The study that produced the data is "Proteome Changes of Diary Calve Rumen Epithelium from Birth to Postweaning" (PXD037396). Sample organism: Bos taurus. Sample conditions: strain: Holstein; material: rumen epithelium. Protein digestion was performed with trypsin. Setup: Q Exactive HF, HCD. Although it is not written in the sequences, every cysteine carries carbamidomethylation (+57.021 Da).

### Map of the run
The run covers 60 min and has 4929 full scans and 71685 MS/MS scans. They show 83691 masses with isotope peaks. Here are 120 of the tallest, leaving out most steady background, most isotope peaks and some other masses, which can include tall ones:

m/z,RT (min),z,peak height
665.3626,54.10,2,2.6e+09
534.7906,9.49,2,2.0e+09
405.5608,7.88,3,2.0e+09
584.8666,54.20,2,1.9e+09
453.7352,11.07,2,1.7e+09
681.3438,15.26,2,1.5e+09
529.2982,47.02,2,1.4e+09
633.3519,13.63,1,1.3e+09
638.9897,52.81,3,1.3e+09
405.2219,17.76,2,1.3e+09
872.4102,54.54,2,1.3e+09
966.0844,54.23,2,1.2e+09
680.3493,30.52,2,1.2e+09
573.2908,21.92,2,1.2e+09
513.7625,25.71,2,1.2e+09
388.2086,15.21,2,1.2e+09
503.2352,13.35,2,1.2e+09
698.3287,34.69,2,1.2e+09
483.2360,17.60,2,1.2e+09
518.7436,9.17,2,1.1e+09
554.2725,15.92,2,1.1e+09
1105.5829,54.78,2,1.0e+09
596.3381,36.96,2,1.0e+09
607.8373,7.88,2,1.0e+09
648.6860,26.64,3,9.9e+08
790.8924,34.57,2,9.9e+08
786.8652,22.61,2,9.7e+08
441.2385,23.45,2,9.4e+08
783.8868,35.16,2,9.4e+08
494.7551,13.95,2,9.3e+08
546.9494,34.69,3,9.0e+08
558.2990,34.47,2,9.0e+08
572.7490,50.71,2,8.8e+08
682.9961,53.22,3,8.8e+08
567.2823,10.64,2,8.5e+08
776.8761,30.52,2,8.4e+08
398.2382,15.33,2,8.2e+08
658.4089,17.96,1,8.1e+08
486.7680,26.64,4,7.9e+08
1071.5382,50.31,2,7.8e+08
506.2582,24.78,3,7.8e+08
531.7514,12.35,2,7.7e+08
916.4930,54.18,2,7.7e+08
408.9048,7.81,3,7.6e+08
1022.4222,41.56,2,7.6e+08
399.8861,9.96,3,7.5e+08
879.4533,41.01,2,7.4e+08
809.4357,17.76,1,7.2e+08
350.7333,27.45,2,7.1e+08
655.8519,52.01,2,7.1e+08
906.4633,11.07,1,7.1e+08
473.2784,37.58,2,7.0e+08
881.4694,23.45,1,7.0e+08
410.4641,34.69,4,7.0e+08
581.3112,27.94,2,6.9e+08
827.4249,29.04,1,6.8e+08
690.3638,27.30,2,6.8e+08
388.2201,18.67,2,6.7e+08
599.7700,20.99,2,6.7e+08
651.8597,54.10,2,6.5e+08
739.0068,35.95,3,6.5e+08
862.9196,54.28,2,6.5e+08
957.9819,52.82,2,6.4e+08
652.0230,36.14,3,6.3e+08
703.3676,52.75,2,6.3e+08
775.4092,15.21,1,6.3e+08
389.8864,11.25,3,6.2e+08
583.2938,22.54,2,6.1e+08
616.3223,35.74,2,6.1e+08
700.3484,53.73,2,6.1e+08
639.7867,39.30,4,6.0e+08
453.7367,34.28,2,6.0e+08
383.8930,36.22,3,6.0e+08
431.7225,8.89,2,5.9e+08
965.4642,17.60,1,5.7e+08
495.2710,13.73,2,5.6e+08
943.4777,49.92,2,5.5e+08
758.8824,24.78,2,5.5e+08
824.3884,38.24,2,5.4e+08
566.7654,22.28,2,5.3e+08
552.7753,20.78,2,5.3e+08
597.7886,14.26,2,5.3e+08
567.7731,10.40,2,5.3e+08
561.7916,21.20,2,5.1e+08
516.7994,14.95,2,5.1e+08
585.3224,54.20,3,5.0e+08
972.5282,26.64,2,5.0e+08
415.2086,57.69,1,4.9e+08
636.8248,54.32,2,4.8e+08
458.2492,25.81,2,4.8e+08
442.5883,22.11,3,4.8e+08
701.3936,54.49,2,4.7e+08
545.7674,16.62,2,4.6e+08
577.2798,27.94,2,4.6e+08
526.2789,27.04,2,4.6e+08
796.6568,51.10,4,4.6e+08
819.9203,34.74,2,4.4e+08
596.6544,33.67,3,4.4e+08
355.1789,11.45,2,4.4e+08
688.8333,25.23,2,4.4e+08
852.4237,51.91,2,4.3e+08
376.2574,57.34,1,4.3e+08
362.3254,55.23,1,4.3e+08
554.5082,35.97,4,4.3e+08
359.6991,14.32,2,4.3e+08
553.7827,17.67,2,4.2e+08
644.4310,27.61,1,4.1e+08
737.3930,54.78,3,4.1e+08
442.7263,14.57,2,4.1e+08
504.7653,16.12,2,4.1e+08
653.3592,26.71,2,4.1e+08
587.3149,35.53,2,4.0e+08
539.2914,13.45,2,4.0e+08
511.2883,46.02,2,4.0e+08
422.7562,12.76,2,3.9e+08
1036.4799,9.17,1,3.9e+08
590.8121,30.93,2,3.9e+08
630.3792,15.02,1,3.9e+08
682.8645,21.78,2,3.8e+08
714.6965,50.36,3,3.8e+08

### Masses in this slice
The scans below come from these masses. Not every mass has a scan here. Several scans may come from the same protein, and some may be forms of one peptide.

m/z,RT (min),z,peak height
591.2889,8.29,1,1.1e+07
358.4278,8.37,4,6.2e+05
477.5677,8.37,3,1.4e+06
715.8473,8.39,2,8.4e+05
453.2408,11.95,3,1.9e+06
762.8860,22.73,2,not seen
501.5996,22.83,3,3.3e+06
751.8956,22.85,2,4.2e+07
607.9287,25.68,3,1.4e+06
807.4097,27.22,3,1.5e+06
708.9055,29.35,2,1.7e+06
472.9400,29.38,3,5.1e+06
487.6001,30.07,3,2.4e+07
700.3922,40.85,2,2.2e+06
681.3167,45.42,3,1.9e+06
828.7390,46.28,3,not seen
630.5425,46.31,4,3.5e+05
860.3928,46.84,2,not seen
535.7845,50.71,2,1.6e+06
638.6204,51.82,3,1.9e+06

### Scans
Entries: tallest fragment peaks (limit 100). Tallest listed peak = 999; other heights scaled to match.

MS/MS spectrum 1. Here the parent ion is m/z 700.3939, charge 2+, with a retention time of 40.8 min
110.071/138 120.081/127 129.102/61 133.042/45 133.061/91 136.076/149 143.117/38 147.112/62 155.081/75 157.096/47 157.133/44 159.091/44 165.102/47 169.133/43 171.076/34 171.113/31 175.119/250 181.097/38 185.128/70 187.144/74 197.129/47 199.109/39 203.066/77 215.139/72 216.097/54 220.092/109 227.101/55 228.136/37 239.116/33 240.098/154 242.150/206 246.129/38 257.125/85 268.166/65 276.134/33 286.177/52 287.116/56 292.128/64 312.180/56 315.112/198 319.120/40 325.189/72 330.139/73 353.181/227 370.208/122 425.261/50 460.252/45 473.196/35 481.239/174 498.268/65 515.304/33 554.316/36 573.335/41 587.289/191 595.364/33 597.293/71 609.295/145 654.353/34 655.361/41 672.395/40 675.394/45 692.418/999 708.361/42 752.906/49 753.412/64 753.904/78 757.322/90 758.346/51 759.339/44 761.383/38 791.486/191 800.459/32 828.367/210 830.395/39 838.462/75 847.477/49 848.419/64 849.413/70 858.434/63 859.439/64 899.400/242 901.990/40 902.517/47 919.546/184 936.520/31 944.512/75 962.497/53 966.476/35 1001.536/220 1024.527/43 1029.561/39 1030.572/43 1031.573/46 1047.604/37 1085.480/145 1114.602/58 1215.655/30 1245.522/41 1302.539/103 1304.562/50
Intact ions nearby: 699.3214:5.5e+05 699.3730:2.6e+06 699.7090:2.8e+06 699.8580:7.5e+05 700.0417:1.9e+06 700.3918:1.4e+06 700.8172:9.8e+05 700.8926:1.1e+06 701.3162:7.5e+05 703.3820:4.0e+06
Peak identities: 175.119 y1 +R, 312.180 y2 +H, 425.261 y3 +L, 595.364 y5 +GL, 692.418 y6 +P, 791.486 y7 +V, 919.546 y8 +Q, 1030.572 y9 +Q(-nh3), 257.125 b2 +QQ, 370.208 b3 +L, 481.239 b4 +Q(-nh3), 609.295 b5 +Q, 708.361 b6 +V, 675.394 y6-17, 902.517 y8-17, 239.116 b2-18, 240.098 b2-17, 353.181 b3-17, 268.166 int PGL, 110.071 imm. H, 1031.573 y9 isotope
ID: QQLQ(-nh3)QVPGLLHR
Estimated confidence: weak
Lower-ranked matches: QQLQQ(-nh3)VPGLLHR (very weak)
The doubt is over which residue is modified.
Source protein: Tubulin tyrosine ligase like 12 (TTLL12, Q08E58), if the peptide is right

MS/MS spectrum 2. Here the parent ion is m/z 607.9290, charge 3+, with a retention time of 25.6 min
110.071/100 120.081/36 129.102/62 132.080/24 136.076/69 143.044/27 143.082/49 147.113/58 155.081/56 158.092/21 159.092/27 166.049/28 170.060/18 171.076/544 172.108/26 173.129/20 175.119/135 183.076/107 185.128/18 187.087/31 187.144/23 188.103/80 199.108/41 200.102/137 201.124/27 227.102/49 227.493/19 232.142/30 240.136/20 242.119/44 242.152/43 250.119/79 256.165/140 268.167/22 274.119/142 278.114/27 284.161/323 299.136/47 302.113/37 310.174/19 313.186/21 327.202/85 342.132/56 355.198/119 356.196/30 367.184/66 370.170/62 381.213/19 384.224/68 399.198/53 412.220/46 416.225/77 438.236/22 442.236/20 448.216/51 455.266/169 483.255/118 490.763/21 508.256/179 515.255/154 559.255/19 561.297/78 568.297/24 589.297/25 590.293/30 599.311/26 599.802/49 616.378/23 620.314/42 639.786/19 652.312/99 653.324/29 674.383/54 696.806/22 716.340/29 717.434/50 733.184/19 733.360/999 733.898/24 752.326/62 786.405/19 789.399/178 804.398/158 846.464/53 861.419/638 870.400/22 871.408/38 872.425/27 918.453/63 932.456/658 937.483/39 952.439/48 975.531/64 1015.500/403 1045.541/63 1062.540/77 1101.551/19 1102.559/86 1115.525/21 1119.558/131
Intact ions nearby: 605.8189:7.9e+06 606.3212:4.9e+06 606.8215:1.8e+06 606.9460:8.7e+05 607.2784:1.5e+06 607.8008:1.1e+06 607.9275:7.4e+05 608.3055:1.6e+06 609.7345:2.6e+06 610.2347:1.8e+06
Peak identities: 175.119 y1 +R, 515.255 y4 +PQD, 652.312 y5 +H, 952.439 y7 +YH, 639.786 y9^2+ +YY, 696.806 y10^2+ +N, 302.113 b2 +DW, 158.092 y1-17, 752.326 y11-17^2+, 274.119 a2, 110.071 imm. H, 136.076 imm. Y, 159.092 imm. W
ID: DWQNYYYHHPQDR
Estimated confidence: strong
Source protein: Heterogeneous nuclear ribonucleoprotein U-like protein 2 (HNRNPUL2, E1BNQ9)

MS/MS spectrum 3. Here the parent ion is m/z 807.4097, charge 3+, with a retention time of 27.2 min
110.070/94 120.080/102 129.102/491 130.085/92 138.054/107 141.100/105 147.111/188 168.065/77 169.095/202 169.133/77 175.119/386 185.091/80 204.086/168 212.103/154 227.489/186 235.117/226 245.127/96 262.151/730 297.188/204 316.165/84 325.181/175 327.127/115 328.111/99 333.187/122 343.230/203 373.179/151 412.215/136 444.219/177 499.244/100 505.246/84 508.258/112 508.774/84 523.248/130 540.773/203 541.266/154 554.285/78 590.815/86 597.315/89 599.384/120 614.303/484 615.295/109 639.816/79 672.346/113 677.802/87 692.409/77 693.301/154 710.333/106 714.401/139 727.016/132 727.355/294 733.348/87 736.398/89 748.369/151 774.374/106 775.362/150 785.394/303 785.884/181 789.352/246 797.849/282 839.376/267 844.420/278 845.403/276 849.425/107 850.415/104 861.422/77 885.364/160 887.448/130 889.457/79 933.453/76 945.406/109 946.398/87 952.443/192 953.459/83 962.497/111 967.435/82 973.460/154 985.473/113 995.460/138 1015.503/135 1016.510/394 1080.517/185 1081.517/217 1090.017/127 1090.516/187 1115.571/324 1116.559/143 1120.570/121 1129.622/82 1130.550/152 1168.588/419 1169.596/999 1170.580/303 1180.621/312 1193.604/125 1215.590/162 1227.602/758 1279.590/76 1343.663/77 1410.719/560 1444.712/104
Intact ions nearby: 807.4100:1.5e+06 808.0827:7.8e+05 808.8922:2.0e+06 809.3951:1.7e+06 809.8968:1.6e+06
Peak identities: 147.111 y1 +K, 343.230 y3 +PV, 599.384 y5 +KQ, 714.401 y6 +D, 1015.503 y8 +DW, 508.258 y8^2+, 1130.550 y9 +D, 1227.602 y10 +P, 614.303 y10^2+, 1090.017 y18^2+, 727.016 y18^3+, 736.398 b6, 540.773 b9^2+ +SQE, 1193.604 b10 +L, 597.315 b10^2+, 129.102 y1-18, 130.085 y1-17, 499.244 y8-18^2+, 1081.517 y18-17^2+, 1129.622 b10-64, 845.403 b14-17^2+, 110.070 imm. H, 727.355 y18^3+ isotope, 1090.516 y18^2+ isotope
ID: IKPHLM(ox)SQELPDDWDKQPVK
Estimated confidence: strong
Source protein: Protein disulfide-isomerase (P4HB, P05307)

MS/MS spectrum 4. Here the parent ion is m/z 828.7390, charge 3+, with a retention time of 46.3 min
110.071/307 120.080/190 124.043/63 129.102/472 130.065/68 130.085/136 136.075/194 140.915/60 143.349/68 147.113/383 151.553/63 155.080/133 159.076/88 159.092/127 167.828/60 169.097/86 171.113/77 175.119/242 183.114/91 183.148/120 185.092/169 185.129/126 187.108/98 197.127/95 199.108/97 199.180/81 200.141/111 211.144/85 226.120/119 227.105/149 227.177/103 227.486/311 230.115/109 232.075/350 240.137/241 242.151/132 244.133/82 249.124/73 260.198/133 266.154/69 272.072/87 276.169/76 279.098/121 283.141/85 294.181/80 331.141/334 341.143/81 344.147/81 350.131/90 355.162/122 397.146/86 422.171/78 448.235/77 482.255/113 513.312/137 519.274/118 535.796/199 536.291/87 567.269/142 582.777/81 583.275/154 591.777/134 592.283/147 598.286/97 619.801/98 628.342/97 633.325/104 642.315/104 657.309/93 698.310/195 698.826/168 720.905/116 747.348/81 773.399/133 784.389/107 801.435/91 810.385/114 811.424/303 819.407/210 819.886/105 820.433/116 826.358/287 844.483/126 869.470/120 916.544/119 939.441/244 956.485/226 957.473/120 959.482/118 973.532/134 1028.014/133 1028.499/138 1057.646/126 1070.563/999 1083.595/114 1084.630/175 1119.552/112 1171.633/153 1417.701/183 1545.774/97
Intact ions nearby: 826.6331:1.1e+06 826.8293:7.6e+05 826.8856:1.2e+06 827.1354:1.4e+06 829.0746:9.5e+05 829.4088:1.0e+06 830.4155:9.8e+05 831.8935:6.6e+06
Peak identities: 147.113 y1 +K, 260.198 y2 +L, 844.483 y7, 973.532 y8 +E, 1070.563 y9 +P, 535.796 y9^2+, 1171.633 y10 +T, 1417.701 y12 +DM, 1545.774 y13 +K, 773.399 y13^2+, 959.482 y17^2+, 1028.014 y18^2+ +H, 232.075 b2 +AC, 331.141 b3 +V, 567.269 b5 +VH, 826.358 b8 +GSD, 939.441 b9 +L, 591.777 b11^2+ +KD, 657.309 b12^2+ +M, 129.102 y1-18, 130.085 y1-17, 956.485 y8-17, 582.777 b11-18^2+, 583.275 b11-17^2+, 698.826 b13-18^2+, 747.348 b14-18^2+, 344.147 int LDD, 355.162 int PEQ, 397.146 int HGSD, 110.071 imm. H, 592.283 b11^2+ isotope
ID: ACVVHGSDLKDMTPEQLDDILK
Estimated confidence: very strong
Source protein: Sodium/potassium-transporting ATPase subunit alpha-1 (ATP1A1, Q08DA1)

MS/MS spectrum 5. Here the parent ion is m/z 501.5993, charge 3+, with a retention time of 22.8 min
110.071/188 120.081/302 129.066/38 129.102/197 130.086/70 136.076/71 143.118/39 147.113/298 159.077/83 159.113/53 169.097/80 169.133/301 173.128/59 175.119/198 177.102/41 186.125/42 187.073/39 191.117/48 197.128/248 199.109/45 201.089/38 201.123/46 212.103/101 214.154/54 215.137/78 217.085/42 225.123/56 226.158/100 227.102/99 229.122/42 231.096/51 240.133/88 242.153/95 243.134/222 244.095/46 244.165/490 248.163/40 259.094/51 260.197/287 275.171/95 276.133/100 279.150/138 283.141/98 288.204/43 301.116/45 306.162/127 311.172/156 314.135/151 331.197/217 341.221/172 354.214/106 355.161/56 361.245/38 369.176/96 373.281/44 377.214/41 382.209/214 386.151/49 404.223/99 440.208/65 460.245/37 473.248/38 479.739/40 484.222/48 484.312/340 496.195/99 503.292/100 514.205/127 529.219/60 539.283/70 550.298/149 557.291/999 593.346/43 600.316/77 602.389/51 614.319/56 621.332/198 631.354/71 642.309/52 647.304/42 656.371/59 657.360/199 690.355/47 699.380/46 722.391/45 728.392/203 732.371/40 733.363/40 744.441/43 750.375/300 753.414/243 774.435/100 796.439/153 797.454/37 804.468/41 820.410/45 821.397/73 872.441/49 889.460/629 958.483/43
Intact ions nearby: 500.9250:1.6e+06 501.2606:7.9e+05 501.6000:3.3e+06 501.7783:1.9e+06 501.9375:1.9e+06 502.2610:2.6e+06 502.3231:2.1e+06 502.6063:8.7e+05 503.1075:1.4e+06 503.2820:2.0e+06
Peak identities: 147.113 y1 +K, 244.165 y2 +P, 331.197 y3 +S, 460.245 y4 +E, 557.291 y5 +P, 279.150 y5^2+, 753.414 y7 +PV, 377.214 y7^2+, 169.097 b2 +AP, 283.141 b3 +N, 382.209 b4 +V, 550.298 b6 +PA, 621.332 b7 +A, 750.375 b8 +E, 129.102 y1-18, 130.086 y1-17, 539.283 y5-18, 732.371 b8-18, 354.214 a4, 240.133 int PAA, 311.172 int PNV, 314.135 int PES, 369.176 int PAAE
ID: APNVPAAEPVPESPK
Estimated confidence: very strong
Source protein: Adenylate kinase 2, mitochondrial (AK2, P08166)

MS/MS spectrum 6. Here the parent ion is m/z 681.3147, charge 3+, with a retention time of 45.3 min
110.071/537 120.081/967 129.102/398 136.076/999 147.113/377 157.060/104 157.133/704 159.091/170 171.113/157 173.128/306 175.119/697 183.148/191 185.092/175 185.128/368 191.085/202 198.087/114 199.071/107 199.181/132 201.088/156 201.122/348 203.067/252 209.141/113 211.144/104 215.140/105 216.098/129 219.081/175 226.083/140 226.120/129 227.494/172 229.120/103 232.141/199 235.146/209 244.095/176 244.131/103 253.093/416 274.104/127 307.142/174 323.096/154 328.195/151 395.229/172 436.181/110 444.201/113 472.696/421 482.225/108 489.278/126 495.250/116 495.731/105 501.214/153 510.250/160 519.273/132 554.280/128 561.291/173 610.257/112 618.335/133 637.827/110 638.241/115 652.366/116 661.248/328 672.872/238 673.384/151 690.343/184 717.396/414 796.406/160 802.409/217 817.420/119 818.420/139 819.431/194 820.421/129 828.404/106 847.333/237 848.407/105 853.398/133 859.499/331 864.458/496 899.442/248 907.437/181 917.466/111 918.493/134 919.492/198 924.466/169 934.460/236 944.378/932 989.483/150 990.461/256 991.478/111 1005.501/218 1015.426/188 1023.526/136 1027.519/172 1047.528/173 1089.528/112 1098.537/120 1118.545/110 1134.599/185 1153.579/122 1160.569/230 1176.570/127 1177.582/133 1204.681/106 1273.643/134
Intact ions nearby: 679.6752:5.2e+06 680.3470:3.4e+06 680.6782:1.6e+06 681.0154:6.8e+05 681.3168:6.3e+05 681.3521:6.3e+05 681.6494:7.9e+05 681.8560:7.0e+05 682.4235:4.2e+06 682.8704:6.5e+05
Peak identities: 147.113 y1 +K, 307.142 y2 +C, 444.201 y3 +H, 501.214 y4 +G, 661.248 y5 +C, 847.333 y6 +W, 944.378 y7 +P, 472.696 y7^2+, 1015.426 y8 +A, 489.278 b4, 717.396 b6 +VE, 864.458 b7 +F, 1027.519 b8 +Y, 129.102 y1-18, 226.120 b2-17, 1177.582 b10-18, 110.071 imm. H, 120.081 imm. F, 136.076 imm. Y, 159.091 imm. W
ID: KNVFVEFYAPWCGHCK
Estimated confidence: very strong
Source protein: Protein disulfide-isomerase (P4HB, P05307)

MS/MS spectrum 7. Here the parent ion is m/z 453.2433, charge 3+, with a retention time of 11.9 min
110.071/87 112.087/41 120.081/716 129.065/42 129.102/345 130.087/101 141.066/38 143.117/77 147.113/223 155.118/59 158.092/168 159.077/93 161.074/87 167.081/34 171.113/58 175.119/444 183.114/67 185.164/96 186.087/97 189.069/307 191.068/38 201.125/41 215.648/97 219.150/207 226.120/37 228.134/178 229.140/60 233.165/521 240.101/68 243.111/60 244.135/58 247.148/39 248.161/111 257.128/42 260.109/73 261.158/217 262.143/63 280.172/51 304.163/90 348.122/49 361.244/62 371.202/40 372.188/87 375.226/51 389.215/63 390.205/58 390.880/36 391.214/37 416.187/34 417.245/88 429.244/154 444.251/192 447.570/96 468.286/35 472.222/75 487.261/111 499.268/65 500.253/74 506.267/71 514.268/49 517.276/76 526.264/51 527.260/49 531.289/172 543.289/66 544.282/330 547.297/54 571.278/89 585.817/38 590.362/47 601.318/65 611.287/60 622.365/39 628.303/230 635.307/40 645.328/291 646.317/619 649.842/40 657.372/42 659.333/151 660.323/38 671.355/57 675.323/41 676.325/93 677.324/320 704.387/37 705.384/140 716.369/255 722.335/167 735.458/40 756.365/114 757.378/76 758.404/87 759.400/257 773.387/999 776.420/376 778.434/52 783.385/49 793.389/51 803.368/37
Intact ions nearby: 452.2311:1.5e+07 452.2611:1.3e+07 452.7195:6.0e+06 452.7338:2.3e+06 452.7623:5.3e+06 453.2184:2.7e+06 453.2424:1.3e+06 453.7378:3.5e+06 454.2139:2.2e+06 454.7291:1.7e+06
Peak identities: 175.119 y1 +R, 215.648 y3^2+ +VR, 280.172 y4^2+ +E, 601.318 y10^2+, 472.222 b4, 571.278 b5 +V, 514.268 b9^2+, 158.092 y1-17, 671.355 y5-17, 543.289 a5, 447.570 p-17^3+, 112.087 imm. R-17
ID: RDEAVVEEVRR
Estimated confidence: weak
Source protein: Filamin-binding LIM protein 1 (FBLIM1, Q1JQB5), if the peptide is right
Probably co-isolated: FLEQQNK, 2+, precursor 453.74. Ions: 147.113 y1, 261.158 y2, 389.215 y3, 390.205 b3, 517.276 y4, 646.317 y5, 759.400 y6

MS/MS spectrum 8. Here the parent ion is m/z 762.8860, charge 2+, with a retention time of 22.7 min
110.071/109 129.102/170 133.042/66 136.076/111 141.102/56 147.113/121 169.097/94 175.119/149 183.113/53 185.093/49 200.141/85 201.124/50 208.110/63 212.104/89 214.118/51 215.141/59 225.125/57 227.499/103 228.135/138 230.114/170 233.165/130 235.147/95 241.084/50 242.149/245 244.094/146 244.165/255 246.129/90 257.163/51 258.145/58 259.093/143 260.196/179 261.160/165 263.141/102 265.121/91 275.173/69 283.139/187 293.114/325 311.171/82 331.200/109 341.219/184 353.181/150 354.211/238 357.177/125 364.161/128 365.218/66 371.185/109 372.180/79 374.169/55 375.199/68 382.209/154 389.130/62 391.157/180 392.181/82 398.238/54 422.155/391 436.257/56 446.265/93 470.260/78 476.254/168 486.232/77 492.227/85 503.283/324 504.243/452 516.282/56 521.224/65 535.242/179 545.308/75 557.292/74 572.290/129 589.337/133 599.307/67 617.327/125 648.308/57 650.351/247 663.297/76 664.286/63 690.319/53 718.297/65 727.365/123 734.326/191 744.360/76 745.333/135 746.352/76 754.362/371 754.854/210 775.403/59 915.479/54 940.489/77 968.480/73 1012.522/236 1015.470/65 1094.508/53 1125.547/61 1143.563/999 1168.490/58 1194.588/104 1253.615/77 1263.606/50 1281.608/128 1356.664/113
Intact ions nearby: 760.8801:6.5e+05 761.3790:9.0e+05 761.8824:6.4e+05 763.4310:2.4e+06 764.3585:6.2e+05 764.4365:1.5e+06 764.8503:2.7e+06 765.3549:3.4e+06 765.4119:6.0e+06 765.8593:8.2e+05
Peak identities: no assignments
ID: no confident match

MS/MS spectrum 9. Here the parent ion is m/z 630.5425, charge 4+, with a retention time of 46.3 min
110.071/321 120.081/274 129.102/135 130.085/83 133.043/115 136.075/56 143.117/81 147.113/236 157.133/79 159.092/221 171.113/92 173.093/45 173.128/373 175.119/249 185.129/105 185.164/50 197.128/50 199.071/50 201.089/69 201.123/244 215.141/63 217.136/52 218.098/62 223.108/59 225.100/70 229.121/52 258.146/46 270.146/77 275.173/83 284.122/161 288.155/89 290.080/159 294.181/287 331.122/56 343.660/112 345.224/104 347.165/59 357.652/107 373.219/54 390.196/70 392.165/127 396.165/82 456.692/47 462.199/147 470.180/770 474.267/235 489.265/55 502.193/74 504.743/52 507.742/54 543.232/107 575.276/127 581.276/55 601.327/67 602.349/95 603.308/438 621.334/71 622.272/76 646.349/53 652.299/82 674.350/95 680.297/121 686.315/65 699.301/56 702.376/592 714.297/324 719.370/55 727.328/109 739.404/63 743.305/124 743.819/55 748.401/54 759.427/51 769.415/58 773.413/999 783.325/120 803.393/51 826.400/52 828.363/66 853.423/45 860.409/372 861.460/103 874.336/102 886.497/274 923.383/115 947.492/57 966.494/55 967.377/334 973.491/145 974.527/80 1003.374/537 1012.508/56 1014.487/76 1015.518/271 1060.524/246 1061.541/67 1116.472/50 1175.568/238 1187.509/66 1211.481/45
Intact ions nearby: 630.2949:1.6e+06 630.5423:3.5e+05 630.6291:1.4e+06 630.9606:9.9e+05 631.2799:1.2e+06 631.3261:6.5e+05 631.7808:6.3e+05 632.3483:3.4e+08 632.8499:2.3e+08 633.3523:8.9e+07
Peak identities: 175.119 y1 +R, 373.219 y3 +PT, 727.328 y6 +GCH, 826.400 y7 +V, 507.742 y9^2+ +ST, 581.276 y10^2+ +F, 621.334 b6, 652.299 y5-18, 110.071 imm. H, 120.081 imm. F, 133.043 imm. C(cam)
ID: DALHLAQTN(deam)DMFFSTVGCHPTR
Estimated confidence: very weak
Lower-ranked matches: DALHLAQTNDMFFSTVGCHPTR as its M+1 isotope (very weak); DALHLAQ(deam)TNDMFFSTVGCHPTR (very weak)
Deamidation and a 13C precursor both add about 1 Da.
Source protein: Deoxyribonuclease TATDN1 (TATDN1, Q148G4), if the peptide is right

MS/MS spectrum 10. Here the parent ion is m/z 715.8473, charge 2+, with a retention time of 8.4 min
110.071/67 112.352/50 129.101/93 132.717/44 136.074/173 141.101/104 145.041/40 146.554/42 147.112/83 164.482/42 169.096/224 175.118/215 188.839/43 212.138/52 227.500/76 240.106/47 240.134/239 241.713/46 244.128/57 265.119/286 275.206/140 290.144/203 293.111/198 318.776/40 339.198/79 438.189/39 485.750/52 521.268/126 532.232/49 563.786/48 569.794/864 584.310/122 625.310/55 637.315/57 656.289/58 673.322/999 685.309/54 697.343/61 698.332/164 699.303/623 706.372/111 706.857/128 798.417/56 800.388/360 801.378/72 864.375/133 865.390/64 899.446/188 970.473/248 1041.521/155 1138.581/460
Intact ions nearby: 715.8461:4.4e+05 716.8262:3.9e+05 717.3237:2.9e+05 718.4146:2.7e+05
Peak identities: 147.112 y1 +K, 275.206 y2 +K, 584.310 y5 +HGD, 800.388 y7 +SE, 899.446 y8 +V, 970.473 y9 +A, 485.750 y9^2+, 1041.521 y10 +A, 521.268 y10^2+, 1138.581 y11 +P, 569.794 y11^2+, 293.111 b2 +YE, 532.232 b5 +PAA, 129.101 y1-18, 625.310 y12-18^2+, 265.119 a2, 706.857 p-18^2+, 141.101 int PA-28, 169.096 int PA, 240.134 int PAA, 244.128 int DK, 339.198 int PAAV, 110.071 imm. H, 136.074 imm. Y
ID: YEPAAVSEHGDKK
Estimated confidence: very strong
Source protein: Sodium/potassium-transporting ATPase subunit alpha-1 (ATP1A1, Q08DA1)

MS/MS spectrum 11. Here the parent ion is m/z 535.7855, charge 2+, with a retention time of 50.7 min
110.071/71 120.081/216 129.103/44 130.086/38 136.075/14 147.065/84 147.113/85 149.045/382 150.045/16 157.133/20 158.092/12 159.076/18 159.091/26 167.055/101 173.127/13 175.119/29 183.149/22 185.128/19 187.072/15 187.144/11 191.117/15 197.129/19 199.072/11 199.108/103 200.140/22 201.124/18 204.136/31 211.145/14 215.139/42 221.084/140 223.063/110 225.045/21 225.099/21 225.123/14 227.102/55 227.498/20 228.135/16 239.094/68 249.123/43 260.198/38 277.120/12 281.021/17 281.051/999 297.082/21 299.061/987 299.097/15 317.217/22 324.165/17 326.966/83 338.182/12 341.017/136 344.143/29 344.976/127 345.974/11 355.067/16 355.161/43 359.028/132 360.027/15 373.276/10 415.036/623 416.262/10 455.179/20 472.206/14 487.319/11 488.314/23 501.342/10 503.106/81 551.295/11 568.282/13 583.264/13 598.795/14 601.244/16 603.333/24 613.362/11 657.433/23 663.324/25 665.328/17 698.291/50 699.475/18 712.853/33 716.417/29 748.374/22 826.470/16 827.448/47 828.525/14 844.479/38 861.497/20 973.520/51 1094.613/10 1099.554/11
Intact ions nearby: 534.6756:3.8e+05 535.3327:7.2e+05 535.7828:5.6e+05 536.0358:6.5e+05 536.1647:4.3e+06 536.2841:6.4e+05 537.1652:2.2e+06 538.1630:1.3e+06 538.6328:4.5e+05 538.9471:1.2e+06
Compared with scan 4, the neutral mass is about 1413.64 Da lighter. Recurring here: that scan's y1, y2, y7 and y8.
Peak identities: 147.113 y1 +K, 260.198 y2 +L, 373.276 y3 +I, 488.314 y4 +D, 603.333 y5 +D, 716.417 y6 +L, 844.479 y7 +Q, 973.520 y8 +E, 227.102 b2 +PE, 355.161 b3 +Q, 583.264 b5 +LD, 698.291 b6 +D, 129.103 y1-18, 130.086 y1-17, 826.470 y7-18, 827.448 y7-17, 199.108 a2
ID: PEQLDDILK
Estimated confidence: strong
Source protein: Sodium/potassium-transporting ATPase subunit alpha-1 (ATP1A1, Q08DA1)

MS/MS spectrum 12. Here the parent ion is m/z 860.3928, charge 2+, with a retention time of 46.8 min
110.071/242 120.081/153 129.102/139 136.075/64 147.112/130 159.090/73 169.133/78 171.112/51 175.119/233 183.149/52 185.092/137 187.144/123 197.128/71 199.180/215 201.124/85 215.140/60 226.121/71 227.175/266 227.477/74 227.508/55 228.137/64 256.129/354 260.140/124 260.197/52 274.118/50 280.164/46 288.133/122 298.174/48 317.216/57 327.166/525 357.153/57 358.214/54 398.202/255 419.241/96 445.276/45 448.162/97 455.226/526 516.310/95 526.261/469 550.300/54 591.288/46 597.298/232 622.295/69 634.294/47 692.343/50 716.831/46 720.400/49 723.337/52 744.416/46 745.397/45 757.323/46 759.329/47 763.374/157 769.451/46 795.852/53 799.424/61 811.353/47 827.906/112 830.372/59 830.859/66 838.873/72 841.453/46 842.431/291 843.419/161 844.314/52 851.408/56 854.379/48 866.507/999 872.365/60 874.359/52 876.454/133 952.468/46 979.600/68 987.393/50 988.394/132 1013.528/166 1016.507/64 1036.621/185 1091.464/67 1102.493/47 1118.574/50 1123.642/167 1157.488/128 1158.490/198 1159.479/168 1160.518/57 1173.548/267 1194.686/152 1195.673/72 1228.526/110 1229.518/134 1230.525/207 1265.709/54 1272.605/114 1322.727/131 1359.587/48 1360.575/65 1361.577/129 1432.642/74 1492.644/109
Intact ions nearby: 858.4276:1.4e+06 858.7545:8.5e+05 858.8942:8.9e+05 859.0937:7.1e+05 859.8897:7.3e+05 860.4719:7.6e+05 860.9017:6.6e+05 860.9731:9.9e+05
Peak identities: 175.119 y1 +R, 419.241 y3 +ML, 591.288 y5 +GD, 692.343 y6 +T, 763.374 y7 +A, 876.454 y8 +L, 1013.528 y9 +H, 1173.548 y10 +C, 1272.605 y11 +V, 1432.642 y12 +C, 716.831 y12^2+, 288.133 b2 +(+26)-NF, 448.162 b3 +C, 844.314 b6 +VCH, 260.140 a2, 110.071 imm. H, 120.081 imm. F
ID: (+26)-NFCVCHLATGDMLR
Estimated confidence: moderate
Source protein: Adenylate kinase 2, mitochondrial (AK2, P08166), if the peptide is right

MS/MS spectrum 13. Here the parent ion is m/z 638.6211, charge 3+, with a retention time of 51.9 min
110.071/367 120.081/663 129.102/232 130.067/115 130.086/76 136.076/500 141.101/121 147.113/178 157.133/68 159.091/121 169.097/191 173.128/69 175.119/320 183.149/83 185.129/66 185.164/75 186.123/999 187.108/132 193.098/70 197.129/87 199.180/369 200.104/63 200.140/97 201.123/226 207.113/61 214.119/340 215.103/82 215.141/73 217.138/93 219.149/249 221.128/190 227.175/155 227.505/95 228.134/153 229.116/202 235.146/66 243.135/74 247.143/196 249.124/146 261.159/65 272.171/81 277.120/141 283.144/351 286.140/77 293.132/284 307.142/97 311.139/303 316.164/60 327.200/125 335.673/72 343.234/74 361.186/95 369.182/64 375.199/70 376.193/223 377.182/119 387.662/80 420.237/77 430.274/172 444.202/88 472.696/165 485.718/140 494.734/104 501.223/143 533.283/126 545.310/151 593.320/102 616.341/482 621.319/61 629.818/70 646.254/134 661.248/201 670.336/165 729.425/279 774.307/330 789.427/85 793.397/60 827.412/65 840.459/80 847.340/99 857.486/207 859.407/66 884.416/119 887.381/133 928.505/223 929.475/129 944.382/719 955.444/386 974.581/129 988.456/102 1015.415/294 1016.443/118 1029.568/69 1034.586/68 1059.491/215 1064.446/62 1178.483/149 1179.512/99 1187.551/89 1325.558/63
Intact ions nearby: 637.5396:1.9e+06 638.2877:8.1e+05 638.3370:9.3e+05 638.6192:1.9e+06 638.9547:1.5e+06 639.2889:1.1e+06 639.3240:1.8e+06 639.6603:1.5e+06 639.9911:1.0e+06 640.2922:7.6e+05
Relative to scan 6, this peptide measures about 128.08 Da lighter. Shared peaks include that scan's y2, y3, y4, y5, y6, y7, y7^2+ and y8.
Peak identities: 147.113 y1 +K, 307.142 y2 +C, 444.202 y3 +H, 501.223 y4 +G, 661.248 y5 +C, 847.340 y6 +W, 944.382 y7 +P, 472.696 y7^2+, 1015.415 y8 +A, 1178.483 y9 +Y, 1325.558 y10 +F, 214.119 b2 +NV, 361.186 b3 +F, 129.102 y1-18, 130.086 y1-17, 186.123 a2, 110.071 imm. H, 120.081 imm. F, 136.076 imm. Y, 159.091 imm. W
ID: NVFVEFYAPWCGHCK
Estimated confidence: very strong
Source protein: Protein disulfide-isomerase (P4HB, P05307)
Probably co-isolated: CDRVDQLTAQLADLAAR, 3+, precursor 639.33. Ions: 175.119 y1, 430.274 y4, 616.341 y6, 729.425 y7, 857.486 y8, 1029.568 y10, 1059.491 b9, 1187.551 b10

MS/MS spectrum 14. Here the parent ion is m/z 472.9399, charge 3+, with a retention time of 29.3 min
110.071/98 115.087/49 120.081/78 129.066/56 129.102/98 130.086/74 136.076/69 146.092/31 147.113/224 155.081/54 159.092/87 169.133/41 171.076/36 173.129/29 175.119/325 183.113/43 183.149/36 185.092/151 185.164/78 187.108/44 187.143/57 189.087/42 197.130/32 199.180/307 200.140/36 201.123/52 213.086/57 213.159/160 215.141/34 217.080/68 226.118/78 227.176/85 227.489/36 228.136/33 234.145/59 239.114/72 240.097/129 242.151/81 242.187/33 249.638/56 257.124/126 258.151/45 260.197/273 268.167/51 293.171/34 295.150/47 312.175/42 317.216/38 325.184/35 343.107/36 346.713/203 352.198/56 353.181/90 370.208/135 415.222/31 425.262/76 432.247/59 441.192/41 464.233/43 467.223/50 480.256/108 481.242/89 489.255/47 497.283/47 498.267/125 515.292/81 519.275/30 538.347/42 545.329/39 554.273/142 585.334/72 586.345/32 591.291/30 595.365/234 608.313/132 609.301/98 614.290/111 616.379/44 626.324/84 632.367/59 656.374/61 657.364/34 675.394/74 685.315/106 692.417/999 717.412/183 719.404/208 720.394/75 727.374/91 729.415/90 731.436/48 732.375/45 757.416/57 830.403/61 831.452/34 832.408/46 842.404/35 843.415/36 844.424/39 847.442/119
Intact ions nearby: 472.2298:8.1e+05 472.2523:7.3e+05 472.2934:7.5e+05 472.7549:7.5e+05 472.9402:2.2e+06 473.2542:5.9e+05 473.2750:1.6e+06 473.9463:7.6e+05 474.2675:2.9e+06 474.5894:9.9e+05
Peak identities: 175.119 y1 +R, 312.175 y2 +H, 425.262 y3 +L, 538.347 y4 +L, 595.365 y5 +G, 692.417 y6 +P, 346.713 y6^2+, 257.124 b2 +QQ, 370.208 b3 +L, 498.267 b4 +Q, 626.324 b5 +Q, 295.150 y2-17, 675.394 y6-17, 239.114 b2-18, 240.097 b2-17, 352.198 b3-18, 353.181 b3-17, 480.256 b4-18, 481.242 b4-17, 608.313 b5-18, 609.301 b5-17, 268.167 int PGL, 325.184 int QVP, 110.071 imm. H
ID: QQLQQVPGLLHR
Estimated confidence: very strong
Source protein: Tubulin tyrosine ligase like 12 (TTLL12, Q08E58)

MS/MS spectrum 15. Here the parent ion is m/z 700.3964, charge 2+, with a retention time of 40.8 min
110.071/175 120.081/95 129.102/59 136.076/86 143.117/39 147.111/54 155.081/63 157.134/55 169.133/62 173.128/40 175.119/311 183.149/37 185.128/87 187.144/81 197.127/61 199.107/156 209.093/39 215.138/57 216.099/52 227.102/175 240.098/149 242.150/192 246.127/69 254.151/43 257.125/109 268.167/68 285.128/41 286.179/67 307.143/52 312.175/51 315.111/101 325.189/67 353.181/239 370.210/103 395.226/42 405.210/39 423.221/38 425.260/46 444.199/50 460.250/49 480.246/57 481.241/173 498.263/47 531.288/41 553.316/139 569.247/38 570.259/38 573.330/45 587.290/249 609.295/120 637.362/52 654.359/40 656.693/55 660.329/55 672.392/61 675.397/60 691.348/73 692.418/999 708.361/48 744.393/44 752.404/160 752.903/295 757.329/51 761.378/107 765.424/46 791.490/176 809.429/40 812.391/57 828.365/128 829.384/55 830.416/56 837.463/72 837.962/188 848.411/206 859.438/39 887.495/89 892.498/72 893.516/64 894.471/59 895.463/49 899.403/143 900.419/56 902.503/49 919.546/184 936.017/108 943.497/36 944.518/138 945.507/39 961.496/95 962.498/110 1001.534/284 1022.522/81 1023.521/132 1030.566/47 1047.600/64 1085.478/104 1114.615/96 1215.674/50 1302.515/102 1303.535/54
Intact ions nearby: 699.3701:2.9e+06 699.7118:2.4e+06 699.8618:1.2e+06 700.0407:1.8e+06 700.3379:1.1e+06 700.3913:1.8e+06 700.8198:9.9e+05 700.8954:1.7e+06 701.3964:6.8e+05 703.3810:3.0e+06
Peak identities: 175.119 y1 +R, 312.175 y2 +H, 425.260 y3 +L, 692.418 y6 +PGL, 791.490 y7 +V, 919.546 y8 +Q, 1030.566 y9 +Q(-nh3), 257.125 b2 +QQ, 370.210 b3 +L, 481.241 b4 +Q(-nh3), 609.295 b5 +Q, 708.361 b6 +V, 675.397 y6-17, 902.503 y8-17, 240.098 b2-17, 353.181 b3-17, 691.348 b6-17, 254.151 int VPG, 268.167 int PGL, 325.189 int QVP, 110.071 imm. H
ID: QQLQ(-nh3)QVPGLLHR
Estimated confidence: very weak
Lower-ranked matches: QQLQQ(-nh3)VPGLLHR (very weak)
The doubt is over which residue is modified.
Source protein: Tubulin tyrosine ligase like 12 (TTLL12, Q08E58), if the peptide is right

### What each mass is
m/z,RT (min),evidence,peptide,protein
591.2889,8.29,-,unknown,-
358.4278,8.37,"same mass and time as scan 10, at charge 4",YEPAAVSEHGDKK,ATP1A1
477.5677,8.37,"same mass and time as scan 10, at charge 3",YEPAAVSEHGDKK,ATP1A1
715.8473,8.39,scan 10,YEPAAVSEHGDKK,ATP1A1
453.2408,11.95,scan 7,RDEAVVEEVRR (only a guess),"FBLIM1, if the peptide is right"
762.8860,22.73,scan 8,unknown,-
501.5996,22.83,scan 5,APNVPAAEPVPESPK,AK2
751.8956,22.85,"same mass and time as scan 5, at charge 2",APNVPAAEPVPESPK,AK2
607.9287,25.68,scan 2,DWQNYYYHHPQDR,HNRNPUL2
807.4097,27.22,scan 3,IKPHLM(ox)SQELPDDWDKQPVK,P4HB
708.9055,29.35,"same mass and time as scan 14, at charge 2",QQLQQVPGLLHR,TTLL12
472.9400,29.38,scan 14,QQLQQVPGLLHR,TTLL12
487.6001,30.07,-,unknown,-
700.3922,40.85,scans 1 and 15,QQLQ(-nh3)QVPGLLHR (uncertain),"TTLL12, if the peptide is right"
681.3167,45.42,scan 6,KNVFVEFYAPWCGHCK,P4HB
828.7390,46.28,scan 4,ACVVHGSDLKDMTPEQLDDILK,ATP1A1
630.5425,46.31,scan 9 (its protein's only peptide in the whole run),DALHLAQTN(deam)DMFFSTVGCHPTR (only a guess),"TATDN1, if the peptide is right (rests on one peptide)"
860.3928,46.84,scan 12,(+26)-NFCVCHLATGDMLR (uncertain),"AK2, if the peptide is right"
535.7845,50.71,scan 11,PEQLDDILK,ATP1A1
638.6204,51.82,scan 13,NVFVEFYAPWCGHCK,P4HB

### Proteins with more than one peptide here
- Scans 3, 6 and 13: 3 peptides of Protein disulfide-isomerase (P4HB, P05307). These scans cover residues 353-372 and 388-403 of its 510 residues.
- Scans 4, 10 and 11: 3 peptides of Sodium/potassium-transporting ATPase subunit alpha-1 (ATP1A1, Q08DA1). These scans cover residues 10-22 and 660-681 of its 1021 residues.